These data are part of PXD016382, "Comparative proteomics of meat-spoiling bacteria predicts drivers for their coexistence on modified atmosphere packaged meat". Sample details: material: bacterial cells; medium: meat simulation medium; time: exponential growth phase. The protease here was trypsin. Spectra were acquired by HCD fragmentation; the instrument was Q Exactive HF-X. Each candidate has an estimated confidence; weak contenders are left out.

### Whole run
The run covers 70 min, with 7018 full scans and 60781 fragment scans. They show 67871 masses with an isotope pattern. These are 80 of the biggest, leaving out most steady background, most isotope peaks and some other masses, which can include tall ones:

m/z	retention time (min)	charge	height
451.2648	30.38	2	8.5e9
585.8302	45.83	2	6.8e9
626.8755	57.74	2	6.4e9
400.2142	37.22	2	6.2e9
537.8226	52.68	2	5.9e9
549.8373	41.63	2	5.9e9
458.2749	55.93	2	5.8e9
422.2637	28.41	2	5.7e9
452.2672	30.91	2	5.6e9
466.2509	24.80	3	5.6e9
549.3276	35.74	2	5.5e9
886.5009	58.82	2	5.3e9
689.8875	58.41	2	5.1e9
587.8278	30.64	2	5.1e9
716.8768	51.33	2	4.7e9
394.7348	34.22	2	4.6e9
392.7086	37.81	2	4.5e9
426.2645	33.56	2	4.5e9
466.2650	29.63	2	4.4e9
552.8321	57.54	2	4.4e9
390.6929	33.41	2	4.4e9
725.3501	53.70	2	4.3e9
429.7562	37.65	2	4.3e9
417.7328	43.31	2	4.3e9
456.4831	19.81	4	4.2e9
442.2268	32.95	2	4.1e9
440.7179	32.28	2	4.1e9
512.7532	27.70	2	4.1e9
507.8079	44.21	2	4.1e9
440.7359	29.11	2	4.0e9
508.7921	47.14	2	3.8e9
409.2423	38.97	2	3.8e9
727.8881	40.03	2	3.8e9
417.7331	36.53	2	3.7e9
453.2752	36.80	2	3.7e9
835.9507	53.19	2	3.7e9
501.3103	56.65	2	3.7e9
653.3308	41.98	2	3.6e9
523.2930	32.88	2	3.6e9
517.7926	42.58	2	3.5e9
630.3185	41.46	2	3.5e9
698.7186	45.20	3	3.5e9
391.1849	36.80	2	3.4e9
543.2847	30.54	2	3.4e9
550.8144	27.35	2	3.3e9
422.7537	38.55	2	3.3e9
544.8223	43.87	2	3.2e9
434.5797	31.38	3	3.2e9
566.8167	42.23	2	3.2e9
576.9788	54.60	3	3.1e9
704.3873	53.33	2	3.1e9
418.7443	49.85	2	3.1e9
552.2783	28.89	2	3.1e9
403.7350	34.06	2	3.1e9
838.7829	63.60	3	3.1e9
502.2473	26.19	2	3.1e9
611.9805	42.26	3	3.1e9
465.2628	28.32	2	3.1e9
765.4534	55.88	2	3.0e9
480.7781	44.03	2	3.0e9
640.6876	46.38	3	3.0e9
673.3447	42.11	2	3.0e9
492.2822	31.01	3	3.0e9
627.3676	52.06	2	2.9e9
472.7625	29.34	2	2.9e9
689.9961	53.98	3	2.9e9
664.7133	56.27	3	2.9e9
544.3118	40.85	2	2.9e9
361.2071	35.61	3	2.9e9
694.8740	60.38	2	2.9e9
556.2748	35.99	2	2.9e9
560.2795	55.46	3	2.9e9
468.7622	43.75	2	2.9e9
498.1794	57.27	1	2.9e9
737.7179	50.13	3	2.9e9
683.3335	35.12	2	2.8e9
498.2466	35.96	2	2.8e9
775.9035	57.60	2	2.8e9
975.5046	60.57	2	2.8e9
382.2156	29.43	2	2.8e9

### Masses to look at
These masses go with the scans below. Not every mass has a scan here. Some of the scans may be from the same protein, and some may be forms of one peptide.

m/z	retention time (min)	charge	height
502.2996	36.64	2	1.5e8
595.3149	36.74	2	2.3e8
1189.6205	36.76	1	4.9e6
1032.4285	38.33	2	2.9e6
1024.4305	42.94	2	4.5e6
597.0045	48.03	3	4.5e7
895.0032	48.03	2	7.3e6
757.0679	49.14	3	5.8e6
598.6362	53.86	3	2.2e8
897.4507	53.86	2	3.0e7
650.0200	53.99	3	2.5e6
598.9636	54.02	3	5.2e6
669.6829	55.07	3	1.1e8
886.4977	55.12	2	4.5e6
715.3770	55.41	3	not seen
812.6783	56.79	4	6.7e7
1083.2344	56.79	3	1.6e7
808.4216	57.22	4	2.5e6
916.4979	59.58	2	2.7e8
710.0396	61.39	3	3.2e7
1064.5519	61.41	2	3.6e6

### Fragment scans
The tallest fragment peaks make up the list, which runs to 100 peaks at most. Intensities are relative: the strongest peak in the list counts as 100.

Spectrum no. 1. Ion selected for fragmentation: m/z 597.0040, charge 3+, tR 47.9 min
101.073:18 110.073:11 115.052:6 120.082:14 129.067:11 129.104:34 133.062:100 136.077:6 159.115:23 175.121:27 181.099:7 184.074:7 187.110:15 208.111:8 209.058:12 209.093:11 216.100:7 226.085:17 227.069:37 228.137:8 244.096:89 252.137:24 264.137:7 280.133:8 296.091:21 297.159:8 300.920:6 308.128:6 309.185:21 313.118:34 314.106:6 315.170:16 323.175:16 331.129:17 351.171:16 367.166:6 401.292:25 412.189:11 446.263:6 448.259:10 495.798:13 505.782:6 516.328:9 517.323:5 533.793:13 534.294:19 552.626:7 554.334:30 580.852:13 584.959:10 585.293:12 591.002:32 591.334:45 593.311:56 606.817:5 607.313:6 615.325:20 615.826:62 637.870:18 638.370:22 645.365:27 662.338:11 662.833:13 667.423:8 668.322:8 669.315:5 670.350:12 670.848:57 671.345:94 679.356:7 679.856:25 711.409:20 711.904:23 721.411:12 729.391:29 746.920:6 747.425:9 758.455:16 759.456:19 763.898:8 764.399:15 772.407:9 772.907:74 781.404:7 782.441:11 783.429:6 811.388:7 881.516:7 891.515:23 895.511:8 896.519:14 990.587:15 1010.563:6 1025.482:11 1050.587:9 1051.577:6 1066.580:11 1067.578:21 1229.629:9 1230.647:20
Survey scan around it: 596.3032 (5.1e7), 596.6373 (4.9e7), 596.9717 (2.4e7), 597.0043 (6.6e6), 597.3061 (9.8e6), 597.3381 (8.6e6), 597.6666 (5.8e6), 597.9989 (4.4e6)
Peptide: QPAAFNGIVGLKPTYGR (confidence 99%)
Annotated peaks: a1 101.07, immonium F 120.08, immonium Y 136.08, y1 175.12, b2-18 208.11, b2-17 209.09, b3-17 280.13, b3 297.16, b4-17 351.17, y8^2+ 446.26, y9^2+ 495.80, y11^2+ 580.85, prec-18^3+ 591.00, prec-17^3+ 591.33, y5 593.31, y12^2+ 637.87, b13-18^2+ 638.37, b7-18 668.32, b7-17 669.32, y13^2+ 711.41, y13^2+ iso1 711.90, y6 721.41, y14^2+ 746.92, y14^2+ iso1 747.43, b8-18 781.40, y15^2+ 782.44, y8 891.52, y9 990.59, b11-18 1050.59, b11-17 1051.58
Another precursor seems to contribute: DQSVQYGNHIEDLIR (3+), giving b2 244.10, b3 331.13, y3 401.29, y5 645.37, y6 758.46, y7 895.51, y9 1066.58

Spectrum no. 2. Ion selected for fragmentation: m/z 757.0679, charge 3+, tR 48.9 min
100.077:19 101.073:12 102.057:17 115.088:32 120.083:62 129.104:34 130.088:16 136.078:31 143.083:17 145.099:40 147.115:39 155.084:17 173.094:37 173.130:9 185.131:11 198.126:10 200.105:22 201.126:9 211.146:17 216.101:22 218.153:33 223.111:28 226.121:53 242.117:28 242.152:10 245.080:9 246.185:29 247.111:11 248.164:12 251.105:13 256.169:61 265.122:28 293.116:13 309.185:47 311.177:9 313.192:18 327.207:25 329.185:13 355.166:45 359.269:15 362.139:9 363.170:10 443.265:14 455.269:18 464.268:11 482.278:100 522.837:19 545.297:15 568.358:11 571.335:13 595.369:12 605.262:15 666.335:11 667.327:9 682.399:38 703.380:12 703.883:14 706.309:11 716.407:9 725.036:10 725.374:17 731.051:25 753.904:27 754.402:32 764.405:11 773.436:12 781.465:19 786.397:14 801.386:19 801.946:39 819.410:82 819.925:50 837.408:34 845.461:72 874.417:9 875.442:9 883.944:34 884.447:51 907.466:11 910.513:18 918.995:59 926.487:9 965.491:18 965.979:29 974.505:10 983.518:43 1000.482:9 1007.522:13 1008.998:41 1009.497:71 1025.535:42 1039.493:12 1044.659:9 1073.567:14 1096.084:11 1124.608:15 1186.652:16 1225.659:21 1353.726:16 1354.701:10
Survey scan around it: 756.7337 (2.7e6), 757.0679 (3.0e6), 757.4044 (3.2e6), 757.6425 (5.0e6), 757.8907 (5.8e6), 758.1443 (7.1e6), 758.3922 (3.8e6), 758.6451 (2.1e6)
Peptide: AAIAQLEAM(ox)GATVDEVSLPHTK selected as M+1 (confidence 99%)
Annotated peaks: immonium Q 101.07, immonium E 102.06, a2 115.09, y1-18 129.10, y1-17 130.09, b2 143.08, y1 147.12, y2 248.16, b3 256.17, int IAQ 313.19, b4 327.21, int GATV 329.19, b5 455.27, y4-18 464.27, y4 482.28, b6 568.36, y5 595.37, y6 682.40, y15-64^2+ 754.40, y7 781.47, y15^2+ 786.40, y17^2+ 907.47, y8 910.51, y9-18 1007.52, y9 1025.54, y10 1124.61, y11 1225.66, y13 1353.73

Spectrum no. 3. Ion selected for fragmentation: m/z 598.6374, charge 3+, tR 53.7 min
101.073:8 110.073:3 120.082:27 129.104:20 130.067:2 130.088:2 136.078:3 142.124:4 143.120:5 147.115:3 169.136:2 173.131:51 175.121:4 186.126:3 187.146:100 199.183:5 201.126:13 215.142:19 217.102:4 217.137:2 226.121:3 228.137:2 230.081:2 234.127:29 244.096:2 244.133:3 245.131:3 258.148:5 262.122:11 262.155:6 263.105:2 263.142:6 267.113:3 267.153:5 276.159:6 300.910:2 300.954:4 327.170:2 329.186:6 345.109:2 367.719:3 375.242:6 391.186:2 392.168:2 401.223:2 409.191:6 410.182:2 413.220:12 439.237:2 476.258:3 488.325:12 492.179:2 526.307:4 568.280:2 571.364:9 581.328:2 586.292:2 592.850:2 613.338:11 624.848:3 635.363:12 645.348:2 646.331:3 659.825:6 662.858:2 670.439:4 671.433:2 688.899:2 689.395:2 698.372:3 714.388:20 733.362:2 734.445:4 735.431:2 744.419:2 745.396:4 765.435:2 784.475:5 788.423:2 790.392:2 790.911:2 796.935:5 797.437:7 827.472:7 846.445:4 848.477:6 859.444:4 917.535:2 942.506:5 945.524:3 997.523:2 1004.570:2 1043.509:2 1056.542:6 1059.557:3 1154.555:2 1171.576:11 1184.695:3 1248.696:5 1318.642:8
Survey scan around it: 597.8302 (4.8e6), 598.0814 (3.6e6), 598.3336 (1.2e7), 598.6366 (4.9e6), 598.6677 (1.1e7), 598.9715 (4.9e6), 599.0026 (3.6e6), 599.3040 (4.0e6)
Peptide: TINFFDNDLTSLHEK (confidence 99%)
Annotated peaks: immonium H 110.07, immonium F 120.08, y1-18 129.10, y1-17 130.09, y1 147.12, a2 187.15, b2 215.14, int IN 228.14, int DN 230.08, int NF-28 234.13, y2-18 258.15, int NF 262.12, int FD 263.11, int HE 267.11, y2 276.16, b3 329.19, int DND 345.11, int NFF 409.19, y3 413.22, int TSLH 439.24, b4 476.26, int FDND 492.18, y4 526.31, y10^2+ 586.29, y5 613.34, y11^2+ 659.83, y6 714.39, y12^2+ 733.36, y7 827.47, y8 942.51, y9 1056.54, y10-17 1154.56, y10 1171.58, y11 1318.64
Another precursor seems to contribute: SLTDKPFGVNVM(ox)LLSR (3+), giving y1 175.12, b2 201.13, y2 262.16, y3 375.24, y4 488.33, y5 635.36, b8 846.45, y7 848.48, y9 1004.57, b10 1059.56, y11 1248.70

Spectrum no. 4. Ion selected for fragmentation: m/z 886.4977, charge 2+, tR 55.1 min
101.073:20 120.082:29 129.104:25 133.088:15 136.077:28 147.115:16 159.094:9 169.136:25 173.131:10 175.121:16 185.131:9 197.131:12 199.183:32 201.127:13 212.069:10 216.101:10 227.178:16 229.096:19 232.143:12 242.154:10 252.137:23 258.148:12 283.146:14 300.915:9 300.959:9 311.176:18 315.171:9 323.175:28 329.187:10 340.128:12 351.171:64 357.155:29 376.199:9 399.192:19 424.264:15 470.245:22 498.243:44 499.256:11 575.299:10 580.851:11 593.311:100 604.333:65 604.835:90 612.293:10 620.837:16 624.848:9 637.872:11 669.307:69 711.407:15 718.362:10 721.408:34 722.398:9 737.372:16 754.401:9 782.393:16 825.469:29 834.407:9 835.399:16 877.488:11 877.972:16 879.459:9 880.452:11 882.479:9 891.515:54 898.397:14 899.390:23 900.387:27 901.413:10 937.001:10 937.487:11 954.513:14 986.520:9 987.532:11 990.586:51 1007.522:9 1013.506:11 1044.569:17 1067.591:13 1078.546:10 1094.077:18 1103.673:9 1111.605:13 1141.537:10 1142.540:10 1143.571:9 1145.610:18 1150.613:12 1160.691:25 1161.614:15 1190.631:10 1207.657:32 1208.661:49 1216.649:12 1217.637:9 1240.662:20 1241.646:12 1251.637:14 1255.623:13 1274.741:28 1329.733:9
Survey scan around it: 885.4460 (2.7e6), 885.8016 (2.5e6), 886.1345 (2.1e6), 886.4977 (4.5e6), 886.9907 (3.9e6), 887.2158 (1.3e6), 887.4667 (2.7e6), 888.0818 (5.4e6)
Relative to scan 1, the neutral mass is about 17.01 Da lighter. The peaks in common include that scan's y1, y5, y6, y8, y9, y11^2+, y12^2+ and y13^2+.
Peptide: (pyro)-QPAAFNGIVGLKPTYGR (confidence 90%)
Annotated peaks: immonium Q 101.07, immonium F 120.08, immonium Y 136.08, y1 175.12, y2 232.14, a3 252.14, a4 323.18, b4 351.17, a5 470.25, b5 498.24, y5-18 575.30, y11^2+ 580.85, y5 593.31, y12^2+ 637.87, b7 669.31, y13^2+ 711.41, y6 721.41, a8 754.40, b8 782.39, prec-18^2+ 877.49, prec-17^2+ 877.97, y8 891.52, y9 990.59, y10 1103.67, y11 1160.69, y12 1274.74

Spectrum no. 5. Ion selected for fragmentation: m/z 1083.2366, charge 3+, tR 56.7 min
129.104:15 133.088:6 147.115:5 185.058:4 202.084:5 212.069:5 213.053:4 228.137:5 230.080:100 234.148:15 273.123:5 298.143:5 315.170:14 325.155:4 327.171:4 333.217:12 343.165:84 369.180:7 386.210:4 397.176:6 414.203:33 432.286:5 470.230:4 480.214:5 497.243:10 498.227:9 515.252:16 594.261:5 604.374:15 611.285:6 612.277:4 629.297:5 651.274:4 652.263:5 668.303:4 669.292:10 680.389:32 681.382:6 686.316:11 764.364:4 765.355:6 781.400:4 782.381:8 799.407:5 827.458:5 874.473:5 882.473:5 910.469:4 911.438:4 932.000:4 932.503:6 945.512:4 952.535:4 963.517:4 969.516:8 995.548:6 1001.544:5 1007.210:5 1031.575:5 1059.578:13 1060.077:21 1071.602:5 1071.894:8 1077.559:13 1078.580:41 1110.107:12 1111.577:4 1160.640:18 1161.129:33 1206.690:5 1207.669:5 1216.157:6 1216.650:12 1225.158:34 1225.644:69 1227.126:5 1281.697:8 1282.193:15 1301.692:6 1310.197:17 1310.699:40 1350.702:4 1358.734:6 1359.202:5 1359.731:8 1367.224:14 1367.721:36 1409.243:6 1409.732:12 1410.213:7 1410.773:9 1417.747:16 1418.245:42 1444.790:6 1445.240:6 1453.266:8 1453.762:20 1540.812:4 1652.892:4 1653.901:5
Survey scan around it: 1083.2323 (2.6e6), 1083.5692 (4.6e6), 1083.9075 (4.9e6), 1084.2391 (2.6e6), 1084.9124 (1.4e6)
Peptide: DNLATNGIETTGASHILEGFKPVYDATVVSK (confidence 99%)
Annotated peaks: y1-18 129.10, y1 147.12, a2 202.08, b2-18 212.07, b2-17 213.05, int NL 228.14, b2 230.08, y2 234.15, int TNG 273.12, a3 315.17, b3-18 325.16, y3 333.22, b3 343.17, a4 386.21, b4-17 397.18, b4 414.20, y4 432.29, b5-18 497.24, b5-17 498.23, b5 515.25, y6 604.37, b6-18 611.29, b6-17 612.28, b6 629.30, b7-18 668.30, b7-17 669.29, b7 686.32, b8-18 781.40, b8-17 782.38, b8 799.41, y8 882.47, y9-18 963.52, y18^2+ 995.55, y20^2+ 1059.58, y20^2+ iso1 1060.08, prec-17^3+ 1077.56, y10 1078.58, y21^2+ 1110.11, y22^2+ 1160.64, y11 1206.69, y23-18^2+ 1216.16, y23-18^2+ iso1 1216.65, y23^2+ 1225.16, y24^2+ 1281.70, y24^2+ iso1 1282.19, y25-17^2+ 1301.69, y25^2+ 1310.20, y25^2+ iso1 1310.70, y26^2+ 1367.22, y26^2+ iso1 1367.72, y27-17^2+ 1409.24, y13 1410.77, y27^2+ 1417.75, y27^2+ iso1 1418.25, y28^2+ 1453.27, y28^2+ iso1 1453.76

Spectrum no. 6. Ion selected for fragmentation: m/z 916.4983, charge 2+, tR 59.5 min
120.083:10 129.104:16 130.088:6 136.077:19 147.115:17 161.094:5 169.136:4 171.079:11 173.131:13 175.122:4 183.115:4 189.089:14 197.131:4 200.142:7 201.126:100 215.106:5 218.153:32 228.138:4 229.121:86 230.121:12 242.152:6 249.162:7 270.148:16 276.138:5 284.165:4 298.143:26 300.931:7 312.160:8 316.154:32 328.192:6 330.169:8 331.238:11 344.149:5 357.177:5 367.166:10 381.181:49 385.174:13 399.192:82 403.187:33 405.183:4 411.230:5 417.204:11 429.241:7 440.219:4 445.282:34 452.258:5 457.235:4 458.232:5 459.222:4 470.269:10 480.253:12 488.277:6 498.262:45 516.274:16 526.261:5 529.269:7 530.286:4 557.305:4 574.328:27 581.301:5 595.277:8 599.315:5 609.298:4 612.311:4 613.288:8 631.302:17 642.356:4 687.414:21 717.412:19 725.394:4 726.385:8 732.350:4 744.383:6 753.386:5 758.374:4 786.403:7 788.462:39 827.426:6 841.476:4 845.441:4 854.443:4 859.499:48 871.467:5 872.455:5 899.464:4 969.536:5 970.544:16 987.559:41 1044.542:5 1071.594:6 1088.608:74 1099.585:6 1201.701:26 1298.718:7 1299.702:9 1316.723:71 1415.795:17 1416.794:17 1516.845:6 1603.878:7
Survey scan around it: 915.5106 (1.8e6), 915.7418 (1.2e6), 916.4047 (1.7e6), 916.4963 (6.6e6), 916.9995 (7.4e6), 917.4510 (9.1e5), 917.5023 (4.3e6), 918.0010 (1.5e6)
Peptide: DISTVDLTQATLENIAK (confidence 99%)
Annotated peaks: y1-18 129.10, y1-17 130.09, y1 147.12, int ST-28 161.09, int ST-18 171.08, int ST 189.09, y2-18 200.14, a2 201.13, int VD 215.11, y2 218.15, int NI 228.14, b2 229.12, b3-18 298.14, int DLT-18 312.16, b3 316.15, int VDL 328.19, int DLT 330.17, y3 331.24, b4-18 399.19, int STVD 403.19, b4 417.20, int TVDL 429.24, y4 445.28, int DLTQ 458.23, int LENI 470.27, a5 488.28, b5-18 498.26, b5 516.27, y5-17 557.31, y5 574.33, b6-18 613.29, b6 631.30, y6 687.41, b7 744.38, y7 788.46, b8-18 827.43, b8 845.44, y8 859.50, y9 987.56, b10 1044.54, y10 1088.61, y11 1201.70, y12-18 1298.72, y12-17 1299.70, y12 1316.72, y13 1415.80, y13 iso1 1416.79, y14 1516.85, y15 1603.88

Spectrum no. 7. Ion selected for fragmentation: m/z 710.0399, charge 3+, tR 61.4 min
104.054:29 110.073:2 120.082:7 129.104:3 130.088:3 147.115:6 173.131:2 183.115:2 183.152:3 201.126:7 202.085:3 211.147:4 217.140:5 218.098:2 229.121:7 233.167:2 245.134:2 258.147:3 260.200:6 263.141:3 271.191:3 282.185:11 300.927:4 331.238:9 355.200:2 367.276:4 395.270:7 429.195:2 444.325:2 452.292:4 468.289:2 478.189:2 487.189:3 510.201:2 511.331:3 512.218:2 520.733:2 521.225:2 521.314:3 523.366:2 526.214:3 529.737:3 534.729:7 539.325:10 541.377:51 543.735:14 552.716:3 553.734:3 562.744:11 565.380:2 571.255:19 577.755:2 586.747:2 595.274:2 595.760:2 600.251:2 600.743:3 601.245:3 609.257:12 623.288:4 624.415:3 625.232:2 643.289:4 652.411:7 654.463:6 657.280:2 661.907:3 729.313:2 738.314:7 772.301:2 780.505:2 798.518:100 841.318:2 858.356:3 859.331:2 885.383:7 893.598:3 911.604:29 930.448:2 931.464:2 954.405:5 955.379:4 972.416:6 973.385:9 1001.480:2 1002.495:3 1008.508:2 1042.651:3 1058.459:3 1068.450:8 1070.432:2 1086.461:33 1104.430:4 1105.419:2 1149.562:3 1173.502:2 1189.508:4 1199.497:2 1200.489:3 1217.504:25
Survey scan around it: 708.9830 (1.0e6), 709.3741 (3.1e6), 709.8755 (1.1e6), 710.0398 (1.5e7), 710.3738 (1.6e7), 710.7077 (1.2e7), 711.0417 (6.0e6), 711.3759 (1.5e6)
Peptide: IDEQHDFSNMLSGLPLALK (confidence 99%)
Annotated peaks: immonium M 104.05, immonium H 110.07, immonium F 120.08, y1-18 129.10, y1-17 130.09, y1 147.12, int LP-28 183.15, a2 201.13, int SN 202.09, int LP 211.15, int ML-28 217.14, b2 229.12, int ML 245.13, int LSG 258.15, y2 260.20, y5^2+ 271.19, int PLA 282.19, y3 331.24, int SGLP 355.20, int LPLA 395.27, y4 444.33, int DEQH 510.20, b9-18^2+ 534.73, y5 541.38, b9^2+ 543.74, b10-18^2+ 600.25, b10-17^2+ 600.74, b10-17^2+ iso1 601.25, b10^2+ 609.26, b5 623.29, y6 654.46, b11-17^2+ 657.28, b13-17^2+ 729.31, b6 738.31, y8-18 780.51, y8 798.52, b7 885.38, y9-18 893.60, y9 911.60, b8-18 954.41, b8 972.42, y10 1042.65, b9-18 1068.45, b9 1086.46, a10 1189.51, b10-18 1199.50, b10 1217.50

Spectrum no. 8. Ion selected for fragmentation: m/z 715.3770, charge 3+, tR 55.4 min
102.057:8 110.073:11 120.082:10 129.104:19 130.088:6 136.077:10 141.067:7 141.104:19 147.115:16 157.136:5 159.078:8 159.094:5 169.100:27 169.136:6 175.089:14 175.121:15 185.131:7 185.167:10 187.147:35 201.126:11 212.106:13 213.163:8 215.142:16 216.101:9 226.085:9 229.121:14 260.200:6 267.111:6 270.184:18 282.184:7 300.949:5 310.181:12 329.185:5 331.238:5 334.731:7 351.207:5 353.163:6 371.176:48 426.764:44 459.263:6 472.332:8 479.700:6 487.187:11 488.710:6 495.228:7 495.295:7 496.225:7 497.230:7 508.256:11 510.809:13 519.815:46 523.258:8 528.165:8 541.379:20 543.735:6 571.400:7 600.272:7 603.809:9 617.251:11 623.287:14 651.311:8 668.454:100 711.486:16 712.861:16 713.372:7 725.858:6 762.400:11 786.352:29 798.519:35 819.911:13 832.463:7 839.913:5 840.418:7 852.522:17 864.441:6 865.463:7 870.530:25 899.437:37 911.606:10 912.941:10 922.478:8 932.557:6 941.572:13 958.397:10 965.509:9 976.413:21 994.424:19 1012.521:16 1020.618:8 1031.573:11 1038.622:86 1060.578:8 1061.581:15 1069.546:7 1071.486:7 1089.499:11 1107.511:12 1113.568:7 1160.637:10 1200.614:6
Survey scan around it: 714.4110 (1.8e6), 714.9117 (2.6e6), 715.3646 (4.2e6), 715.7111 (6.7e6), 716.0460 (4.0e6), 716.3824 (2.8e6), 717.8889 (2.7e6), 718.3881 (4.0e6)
Against scan 7, the neutral mass is about 16.01 Da heavier. Shared peaks include that scan's b5, b9^2+, y1, y2, y3, y5, y8 and y9. Shifted by that mass, divided by the ion's charge: scan 7's b10^2+ to 617.25.
Peptide: IDEQHDFSNM(ox)LSGLPLALK (confidence 90%)
Annotated peaks: immonium E 102.06, immonium H 110.07, immonium F 120.08, y1-18 129.10, y1-17 130.09, y1 147.12, a2 201.13, b2 229.12, y2 260.20, y3 331.24, y5 541.38, b9^2+ 543.74, b10^2+ 617.25, b5 623.29, y7 711.49, y8 798.52, y9 911.61
Another precursor seems to contribute: GTASTILYDAFDR (2+), giving b2 159.08, y1 175.12, y4 508.26, y6 786.35, y7 899.44, y8 1012.52, y9 1113.57

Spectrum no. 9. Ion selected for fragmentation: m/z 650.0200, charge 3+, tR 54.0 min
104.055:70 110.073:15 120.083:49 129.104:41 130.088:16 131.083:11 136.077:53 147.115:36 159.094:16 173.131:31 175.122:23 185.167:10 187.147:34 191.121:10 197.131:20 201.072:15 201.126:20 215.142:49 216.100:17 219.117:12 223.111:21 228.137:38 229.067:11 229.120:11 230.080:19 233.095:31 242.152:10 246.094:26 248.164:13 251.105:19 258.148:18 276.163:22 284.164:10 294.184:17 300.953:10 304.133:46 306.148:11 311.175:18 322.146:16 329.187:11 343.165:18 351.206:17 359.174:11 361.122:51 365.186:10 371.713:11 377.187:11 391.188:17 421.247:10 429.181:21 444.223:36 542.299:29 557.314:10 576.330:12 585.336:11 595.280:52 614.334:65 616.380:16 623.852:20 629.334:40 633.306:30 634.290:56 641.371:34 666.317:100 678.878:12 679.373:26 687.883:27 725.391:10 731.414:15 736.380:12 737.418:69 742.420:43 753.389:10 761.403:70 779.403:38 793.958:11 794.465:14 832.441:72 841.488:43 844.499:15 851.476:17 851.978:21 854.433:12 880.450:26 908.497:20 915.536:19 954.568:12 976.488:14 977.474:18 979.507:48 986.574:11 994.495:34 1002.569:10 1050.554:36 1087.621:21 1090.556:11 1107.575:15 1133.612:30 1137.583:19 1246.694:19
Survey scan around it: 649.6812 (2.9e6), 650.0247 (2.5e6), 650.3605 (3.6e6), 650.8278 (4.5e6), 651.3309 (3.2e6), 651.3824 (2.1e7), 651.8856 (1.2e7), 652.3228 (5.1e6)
Peptide: TVKDNALVLNTIAGFDEK (confidence 90%)
Annotated peaks: immonium F 120.08, y1-18 129.10, y1-17 130.09, y1 147.12, a2 173.13, b2 201.13, int IAG 242.15, y2-18 258.15, int LNT-18 311.18, int LNT 329.19, b7^2+ 371.71, y3 391.19, b8^2+ 421.25, b11-18^2+ 576.33, b11^2+ 585.34, y5 595.28, b6 629.33, y6 666.32, b7-17 725.39, b7 742.42, y7 779.40, b8 841.49, y8 880.45, b9 954.57, y9-18 976.49, y9-17 977.47, y9 994.50, y10-17 1090.56, y10 1107.58
Another precursor seems to contribute: YSAFAFGLGPDR (2+), giving y1 175.12, b2 251.11, b3 322.15, y4 444.22, y5 557.31, y6 614.33, y7 761.40, y8 832.44, y9 979.51, y10 1050.55, y11 1137.58

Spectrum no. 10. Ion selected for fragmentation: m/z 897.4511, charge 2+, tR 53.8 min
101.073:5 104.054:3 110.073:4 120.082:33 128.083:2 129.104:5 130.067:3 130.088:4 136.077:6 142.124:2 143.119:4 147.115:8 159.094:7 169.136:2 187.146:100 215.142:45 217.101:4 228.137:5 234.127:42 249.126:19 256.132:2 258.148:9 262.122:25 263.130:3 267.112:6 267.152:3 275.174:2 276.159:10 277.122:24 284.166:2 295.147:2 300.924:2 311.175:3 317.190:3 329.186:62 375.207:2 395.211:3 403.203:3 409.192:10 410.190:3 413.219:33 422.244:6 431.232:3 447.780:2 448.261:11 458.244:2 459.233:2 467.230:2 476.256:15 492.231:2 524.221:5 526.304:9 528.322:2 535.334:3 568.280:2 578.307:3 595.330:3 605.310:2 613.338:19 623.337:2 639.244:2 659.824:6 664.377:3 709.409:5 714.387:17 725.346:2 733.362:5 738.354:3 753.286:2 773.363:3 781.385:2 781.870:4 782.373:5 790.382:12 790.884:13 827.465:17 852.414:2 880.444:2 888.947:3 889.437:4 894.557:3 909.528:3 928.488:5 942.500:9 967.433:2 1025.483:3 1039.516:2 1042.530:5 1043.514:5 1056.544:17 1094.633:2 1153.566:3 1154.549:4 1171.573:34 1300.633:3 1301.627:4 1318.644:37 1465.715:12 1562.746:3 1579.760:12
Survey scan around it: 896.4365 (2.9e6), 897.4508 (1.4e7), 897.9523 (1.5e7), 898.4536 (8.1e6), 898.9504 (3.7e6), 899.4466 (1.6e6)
The same neutral mass as scan 3, at another charge and at about the same time. Recurring here: that scan's y6, y7, y8, y9, y10, y11, y11^2+ and y12^2+.
Peptide: TINFFDNDLTSLHEK (confidence 99%)
Annotated peaks: immonium H 110.07, immonium F 120.08, y1-18 129.10, y1-17 130.09, y1 147.12, a2 187.15, b2 215.14, int IN 228.14, int NF-28 234.13, y2-18 258.15, int NF 262.12, int HE 267.11, int FF-28 267.15, y2 276.16, int FF 295.15, b3-18 311.18, b3 329.19, int INF 375.21, y3-18 395.21, int NFF 409.19, y3 413.22, a4 448.26, b4-18 458.24, b4-17 459.23, int SLHE 467.23, b4 476.26, int NFFD 524.22, y4 526.30, y5-18 595.33, b5-18 605.31, y5 613.34, y11^2+ 659.82, y6 714.39, y12^2+ 733.36, b6 738.35, y13-17^2+ 781.87, y13-17^2+ iso1 782.37, y13^2+ 790.38, y13^2+ iso1 790.88, y7 827.47, y8 942.50, b8 967.43, y9-17 1039.52, y9 1056.54, y10-18 1153.57, y10-17 1154.55, y10 1171.57, y11-18 1300.63, y11-17 1301.63, y11 1318.64, y12 1465.72, y13 1579.76

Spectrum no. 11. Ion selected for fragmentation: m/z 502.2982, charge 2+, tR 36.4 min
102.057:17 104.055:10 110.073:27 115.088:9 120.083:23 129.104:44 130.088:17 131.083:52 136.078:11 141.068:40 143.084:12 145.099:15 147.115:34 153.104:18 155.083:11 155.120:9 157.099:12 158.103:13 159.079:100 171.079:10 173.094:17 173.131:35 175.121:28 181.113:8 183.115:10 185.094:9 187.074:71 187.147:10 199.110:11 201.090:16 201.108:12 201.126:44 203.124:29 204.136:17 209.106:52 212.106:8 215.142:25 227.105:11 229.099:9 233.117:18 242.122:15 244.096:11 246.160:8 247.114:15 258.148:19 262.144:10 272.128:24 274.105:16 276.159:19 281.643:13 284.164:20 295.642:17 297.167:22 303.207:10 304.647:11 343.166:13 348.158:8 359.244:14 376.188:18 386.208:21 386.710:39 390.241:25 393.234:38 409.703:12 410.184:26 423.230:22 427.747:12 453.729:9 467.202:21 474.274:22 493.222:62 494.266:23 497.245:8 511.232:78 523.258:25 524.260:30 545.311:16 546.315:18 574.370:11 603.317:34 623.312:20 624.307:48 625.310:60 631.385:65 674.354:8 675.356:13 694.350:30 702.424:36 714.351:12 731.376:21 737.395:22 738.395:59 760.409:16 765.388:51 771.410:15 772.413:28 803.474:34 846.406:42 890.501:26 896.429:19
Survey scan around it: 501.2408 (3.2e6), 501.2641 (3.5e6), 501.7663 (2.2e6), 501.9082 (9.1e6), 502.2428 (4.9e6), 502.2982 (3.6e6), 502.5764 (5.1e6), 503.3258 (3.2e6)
Peptide: LSTAGAISVGK (confidence 99%)
Annotated peaks: y1-18 129.10, y1-17 130.09, y1 147.12, a2 173.13, b2-18 183.12, b2 201.13, y2 204.14, b3-18 284.16, y3 303.21, y4 390.24, y9-18^2+ 393.23, y6 574.37, y7 631.39, y8 702.42, y9 803.47, y10 890.50
Another precursor seems to contribute: HASNTPMAAEAFEK (3+), giving b2 209.11, y2 276.16, b4 410.18, y3 423.23, y4 494.27, b5 511.23, y5 623.31, y6 694.35, y7 765.39, y8 896.43

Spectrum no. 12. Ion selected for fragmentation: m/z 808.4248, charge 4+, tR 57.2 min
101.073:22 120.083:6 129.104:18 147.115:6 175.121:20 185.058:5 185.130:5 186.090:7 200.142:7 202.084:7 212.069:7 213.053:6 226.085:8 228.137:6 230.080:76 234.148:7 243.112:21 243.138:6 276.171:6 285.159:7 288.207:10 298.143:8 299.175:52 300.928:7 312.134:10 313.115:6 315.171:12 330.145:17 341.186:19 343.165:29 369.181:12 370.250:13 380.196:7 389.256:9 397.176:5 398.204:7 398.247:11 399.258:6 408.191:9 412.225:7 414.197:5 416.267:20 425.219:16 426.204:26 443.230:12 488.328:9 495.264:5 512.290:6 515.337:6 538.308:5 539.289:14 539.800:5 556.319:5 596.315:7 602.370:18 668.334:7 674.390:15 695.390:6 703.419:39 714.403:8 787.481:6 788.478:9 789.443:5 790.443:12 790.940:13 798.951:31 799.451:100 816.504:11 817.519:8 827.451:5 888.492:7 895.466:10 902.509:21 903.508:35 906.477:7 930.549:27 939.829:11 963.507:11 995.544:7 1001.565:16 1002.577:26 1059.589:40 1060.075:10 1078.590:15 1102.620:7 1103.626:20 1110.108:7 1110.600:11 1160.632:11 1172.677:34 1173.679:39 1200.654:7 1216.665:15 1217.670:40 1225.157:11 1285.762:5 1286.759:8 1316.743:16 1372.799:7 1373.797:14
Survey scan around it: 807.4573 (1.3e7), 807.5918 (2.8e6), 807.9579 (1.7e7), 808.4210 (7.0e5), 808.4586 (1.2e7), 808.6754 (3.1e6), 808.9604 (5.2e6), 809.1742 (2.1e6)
Peptide: DNLATN(-nh3)GIETTGASHILEGFKPVYDATVVSK (confidence 35%); alternatively other (confidence 65%)
Annotated peaks: immonium F 120.08, y1-18 129.10, y1 147.12, a2 202.08, b2-18 212.07, b2-17 213.05, b2 230.08, y2 234.15, a3 315.17, b3 343.17, b4-17 397.18, y10^2+ 539.80, y27^3+ 939.83, y28^3+ 963.51, y18^2+ 995.54, y20^2+ 1059.59, y10 1078.59, y21^2+ 1110.11, y21^2+ iso1 1110.60, y22^2+ 1160.63, y23^2+ 1225.16

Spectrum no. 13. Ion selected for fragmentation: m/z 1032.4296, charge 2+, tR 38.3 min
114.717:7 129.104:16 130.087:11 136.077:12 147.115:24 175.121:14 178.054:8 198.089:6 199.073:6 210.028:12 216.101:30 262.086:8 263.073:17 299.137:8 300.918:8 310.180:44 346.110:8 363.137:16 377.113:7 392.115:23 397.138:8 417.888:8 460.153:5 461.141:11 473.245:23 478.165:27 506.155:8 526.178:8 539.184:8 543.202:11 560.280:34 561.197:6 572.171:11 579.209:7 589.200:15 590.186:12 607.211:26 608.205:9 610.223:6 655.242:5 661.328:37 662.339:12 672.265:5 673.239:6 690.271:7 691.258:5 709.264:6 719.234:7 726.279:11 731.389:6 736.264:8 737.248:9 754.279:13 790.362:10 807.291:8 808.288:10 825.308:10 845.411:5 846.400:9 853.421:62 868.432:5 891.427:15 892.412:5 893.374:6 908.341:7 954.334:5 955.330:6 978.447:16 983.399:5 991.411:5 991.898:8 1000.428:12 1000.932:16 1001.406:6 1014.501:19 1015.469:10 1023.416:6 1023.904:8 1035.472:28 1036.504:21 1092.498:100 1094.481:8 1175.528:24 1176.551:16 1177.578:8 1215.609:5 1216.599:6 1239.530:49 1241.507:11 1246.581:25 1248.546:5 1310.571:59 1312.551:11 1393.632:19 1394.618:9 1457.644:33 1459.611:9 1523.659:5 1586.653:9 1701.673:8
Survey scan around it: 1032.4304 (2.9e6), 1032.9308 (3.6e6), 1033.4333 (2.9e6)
Peptide: TNM(ox)DEFAM(ox)GGSTETSYYK (confidence 99%)
Annotated peaks: y1-18 129.10, y1-17 130.09, immonium Y 136.08, y1 147.12, b2-18 198.09, b2-17 199.07, b2 216.10, int NM(ox) 262.09, int M(ox)D 263.07, b3-64 299.14, y2 310.18, b3-17 346.11, b3 363.14, int M(ox)DE 392.12, b4-18 460.15, b4-17 461.14, y3 473.25, b4 478.17, int M(ox)DEF 539.18, y4 560.28, b5-18 589.20, b5-17 590.19, b5 607.21, y5 661.33, a6 726.28, b6-18 736.26, b6-17 737.25, b6 754.28, y6 790.36, b7-17 808.29, b7 825.31, y7 891.43, b8-18 954.33, b8-17 955.33, y8 978.45, prec-64^2+ 1000.43, prec-64^2+ iso1 1000.93, prec-18^2+ 1023.42, prec-17^2+ 1023.90, y9 1035.47, y10 1092.50, y11-64 1175.53, y11 1239.53, y12 1310.57, y13 1457.64

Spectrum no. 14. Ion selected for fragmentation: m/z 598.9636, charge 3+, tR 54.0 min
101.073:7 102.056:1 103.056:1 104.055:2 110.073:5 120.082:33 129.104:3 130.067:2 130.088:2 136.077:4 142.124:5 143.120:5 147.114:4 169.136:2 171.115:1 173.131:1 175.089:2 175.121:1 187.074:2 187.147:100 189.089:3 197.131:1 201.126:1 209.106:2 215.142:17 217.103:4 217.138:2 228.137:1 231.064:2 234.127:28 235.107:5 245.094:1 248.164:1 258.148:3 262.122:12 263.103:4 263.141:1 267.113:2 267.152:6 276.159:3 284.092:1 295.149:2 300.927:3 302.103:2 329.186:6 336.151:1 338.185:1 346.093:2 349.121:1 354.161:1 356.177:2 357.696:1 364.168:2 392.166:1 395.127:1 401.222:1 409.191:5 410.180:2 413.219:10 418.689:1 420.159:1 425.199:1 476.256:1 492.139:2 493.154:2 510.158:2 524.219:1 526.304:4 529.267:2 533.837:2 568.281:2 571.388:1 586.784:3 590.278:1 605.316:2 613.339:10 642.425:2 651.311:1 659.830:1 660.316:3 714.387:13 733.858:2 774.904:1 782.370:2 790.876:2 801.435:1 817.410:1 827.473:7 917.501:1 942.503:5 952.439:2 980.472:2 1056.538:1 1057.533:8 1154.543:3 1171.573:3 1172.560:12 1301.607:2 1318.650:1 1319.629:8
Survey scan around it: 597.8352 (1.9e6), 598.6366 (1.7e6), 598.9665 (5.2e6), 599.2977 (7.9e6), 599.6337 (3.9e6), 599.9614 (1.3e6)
Compared with scan 3, this peptide measures about 0.98 Da heavier. Recurring here: scan 3's y1, y2, y3, y4, y5, y6, y7 and y8. Moved by the same mass, divided by the ion's charge: scan 3's y9 to 1057.53, y10 to 1172.56, y10^2+ to 586.78, y11 to 1319.63, y11^2+ to 660.32.
Peptide: TINFFDN(deam)DLTSLHEK (confidence 99%)
Annotated peaks: immonium E 102.06, immonium H 110.07, immonium F 120.08, y1-18 129.10, y1-17 130.09, y1 147.11, int SL-28 173.13, a2 187.15, int TS 189.09, b2-18 197.13, int SL 201.13, b2 215.14, int IN 228.14, int DN(deam) 231.06, int NF-28 234.13, y2-18 258.15, int NF 262.12, int HE 267.11, int FF-28 267.15, y2 276.16, int FF 295.15, b3 329.19, int SLH 338.19, int DN(deam)D 346.09, y6^2+ 357.70, int NFF 409.19, int FFD 410.18, y3 413.22, b4 476.26, int NFFD 524.22, y4 526.30, y9^2+ 529.27, y10^2+ 586.78, b5-18 605.32, y5 613.34, y11-18^2+ 651.31, y11^2+ 660.32, y6 714.39, y12^2+ 733.86, y13^2+ 790.88, y7 827.47, y8 942.50, y9 1057.53, y10-18 1154.54, y10 1172.56, y11-18 1301.61, y11 1319.63

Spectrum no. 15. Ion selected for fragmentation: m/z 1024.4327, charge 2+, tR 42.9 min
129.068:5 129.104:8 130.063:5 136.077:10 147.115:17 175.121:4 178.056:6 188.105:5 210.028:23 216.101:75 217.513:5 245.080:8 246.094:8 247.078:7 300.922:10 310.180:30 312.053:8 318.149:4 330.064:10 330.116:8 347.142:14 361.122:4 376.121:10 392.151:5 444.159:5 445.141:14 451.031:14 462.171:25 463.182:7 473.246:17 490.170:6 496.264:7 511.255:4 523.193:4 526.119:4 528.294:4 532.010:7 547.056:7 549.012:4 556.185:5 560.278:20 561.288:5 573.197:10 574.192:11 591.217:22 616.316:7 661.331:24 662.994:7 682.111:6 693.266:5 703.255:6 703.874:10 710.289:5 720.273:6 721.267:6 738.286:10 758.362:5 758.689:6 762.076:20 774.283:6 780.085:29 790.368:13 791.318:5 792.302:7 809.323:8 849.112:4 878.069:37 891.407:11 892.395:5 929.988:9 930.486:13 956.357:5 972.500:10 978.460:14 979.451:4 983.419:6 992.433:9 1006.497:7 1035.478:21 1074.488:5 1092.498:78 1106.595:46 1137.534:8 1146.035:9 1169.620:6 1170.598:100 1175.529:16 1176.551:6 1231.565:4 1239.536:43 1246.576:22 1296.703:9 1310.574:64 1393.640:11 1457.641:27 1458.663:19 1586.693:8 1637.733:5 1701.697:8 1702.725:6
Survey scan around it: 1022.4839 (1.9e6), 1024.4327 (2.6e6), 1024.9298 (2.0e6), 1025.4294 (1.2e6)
Compared with scan 13, this peptide measures about 15.99 Da lighter. The peaks in common include that scan's y5, y6, y8, y9, y10, y11, y12 and y13. Shifted by that mass: scan 13's b3 to 347.14, b4 to 462.17, b5 to 591.22, b6 to 738.29, b7 to 809.32.
Peptide: TNMDEFAM(ox)GGSTETSYYK (confidence 99%)
Annotated peaks: y1-18 129.10, immonium Y 136.08, y1 147.12, a2 188.11, b2 216.10, int DE 245.08, int NM 246.09, int MD 247.08, y2 310.18, b3-17 330.12, b3 347.14, int NMD 361.12, int MDE 376.12, int DEF 392.15, b4-18 444.16, b4-17 445.14, b4 462.17, y3 473.25, int NMDE 490.17, int MDEF 523.19, y4 560.28, b5-17 574.19, b5 591.22, y5 661.33, a6 710.29, b6-18 720.27, b6 738.29, y6 790.37, b7-18 791.32, b7-17 792.30, b7 809.32, b8 956.36, y8 978.46, prec-64^2+ 992.43, y9 1035.48, y10-18 1074.49, y10 1092.50, y11-64 1175.53, y11 1239.54, y12-64 1246.58, y12 1310.57, y13-64 1393.64, y13 1457.64, y14 1586.69

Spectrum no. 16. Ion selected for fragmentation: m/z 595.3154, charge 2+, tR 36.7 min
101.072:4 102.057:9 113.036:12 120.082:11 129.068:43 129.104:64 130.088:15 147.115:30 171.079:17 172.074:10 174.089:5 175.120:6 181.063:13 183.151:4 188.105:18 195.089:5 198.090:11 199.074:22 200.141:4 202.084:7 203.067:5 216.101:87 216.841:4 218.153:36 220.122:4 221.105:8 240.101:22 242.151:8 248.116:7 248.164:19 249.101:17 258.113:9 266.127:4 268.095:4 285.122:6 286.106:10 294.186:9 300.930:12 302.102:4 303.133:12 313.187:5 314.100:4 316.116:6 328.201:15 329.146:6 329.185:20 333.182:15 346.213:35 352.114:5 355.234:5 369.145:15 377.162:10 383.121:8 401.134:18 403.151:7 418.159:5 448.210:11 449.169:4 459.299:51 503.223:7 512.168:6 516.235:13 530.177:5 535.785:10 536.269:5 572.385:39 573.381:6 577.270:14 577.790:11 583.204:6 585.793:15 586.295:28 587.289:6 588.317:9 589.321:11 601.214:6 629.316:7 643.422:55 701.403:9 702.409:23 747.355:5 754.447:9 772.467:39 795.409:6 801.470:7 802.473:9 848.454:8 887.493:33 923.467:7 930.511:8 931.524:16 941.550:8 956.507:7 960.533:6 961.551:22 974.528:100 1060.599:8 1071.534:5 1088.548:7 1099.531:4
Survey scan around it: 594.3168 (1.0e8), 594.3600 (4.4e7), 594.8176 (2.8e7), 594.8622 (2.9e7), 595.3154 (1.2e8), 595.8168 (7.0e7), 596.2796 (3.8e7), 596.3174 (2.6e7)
Peptide: TNSDEALLQAK (confidence 99%)
Annotated peaks: immonium Q 101.07, immonium E 102.06, y1-18 129.10, y1-17 130.09, y1 147.12, int NS-28 174.09, a2 188.11, b2-18 198.09, b2-17 199.07, y2-18 200.14, int NS 202.08, int SD 203.07, b2 216.10, y2 218.15, int LQ 242.15, b3-18 285.12, b3-17 286.11, b3 303.13, int DEA 316.12, y3-18 328.20, y3-17 329.19, y3 346.21, b4-17 401.13, int SDEA 403.15, b4 418.16, y4 459.30, b5-17 530.18, y10-18^2+ 535.79, y5 572.39, b6-17 601.21, y6 643.42, y7 772.47, y8 887.49, y9 974.53

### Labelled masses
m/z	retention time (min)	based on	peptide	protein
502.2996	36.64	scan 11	LSTAGAISVGK	gatA
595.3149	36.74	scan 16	TNSDEALLQAK	gatA
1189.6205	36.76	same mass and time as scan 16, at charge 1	TNSDEALLQAK	gatA
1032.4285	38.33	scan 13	TNM(ox)DEFAM(ox)GGSTETSYYK	gatA
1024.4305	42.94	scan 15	TNMDEFAM(ox)GGSTETSYYK	gatA
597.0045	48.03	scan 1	QPAAFNGIVGLKPTYGR	gatA
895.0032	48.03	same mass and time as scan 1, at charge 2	QPAAFNGIVGLKPTYGR	gatA
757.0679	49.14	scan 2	AAIAQLEAM(ox)GATVDEVSLPHTK selected as M+1	a variant or close relative of gatA
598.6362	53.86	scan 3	TINFFDNDLTSLHEK	gatA
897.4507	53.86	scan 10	TINFFDNDLTSLHEK	gatA
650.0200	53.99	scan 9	TVKDNALVLNTIAGFDEK	gatA
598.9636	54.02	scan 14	TINFFDN(deam)DLTSLHEK	gatA
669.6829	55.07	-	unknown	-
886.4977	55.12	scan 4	(pyro)-QPAAFNGIVGLKPTYGR	gatA
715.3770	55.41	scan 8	IDEQHDFSNM(ox)LSGLPLALK	gatA
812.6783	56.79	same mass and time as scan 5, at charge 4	DNLATNGIETTGASHILEGFKPVYDATVVSK	gatA
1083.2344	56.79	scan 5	DNLATNGIETTGASHILEGFKPVYDATVVSK	gatA
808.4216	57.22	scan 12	DNLATN(-nh3)GIETTGASHILEGFKPVYDATVVSK (only a guess)	gatA, if the peptide is right
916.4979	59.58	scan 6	DISTVDLTQATLENIAK	gatA
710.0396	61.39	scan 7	IDEQHDFSNMLSGLPLALK	gatA
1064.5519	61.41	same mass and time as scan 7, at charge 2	IDEQHDFSNMLSGLPLALK	gatA

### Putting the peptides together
- Scans 1, 2, 3, 4, 5, 6, 7, 8, 9, 10, 11, 13, 14, 15 and 16: 10 peptides of Glutamyl-tRNA(Gln) amidotransferase subunit A (gatA, A0AB35G2T6) or of its close relatives. Scan 12 may belong here too.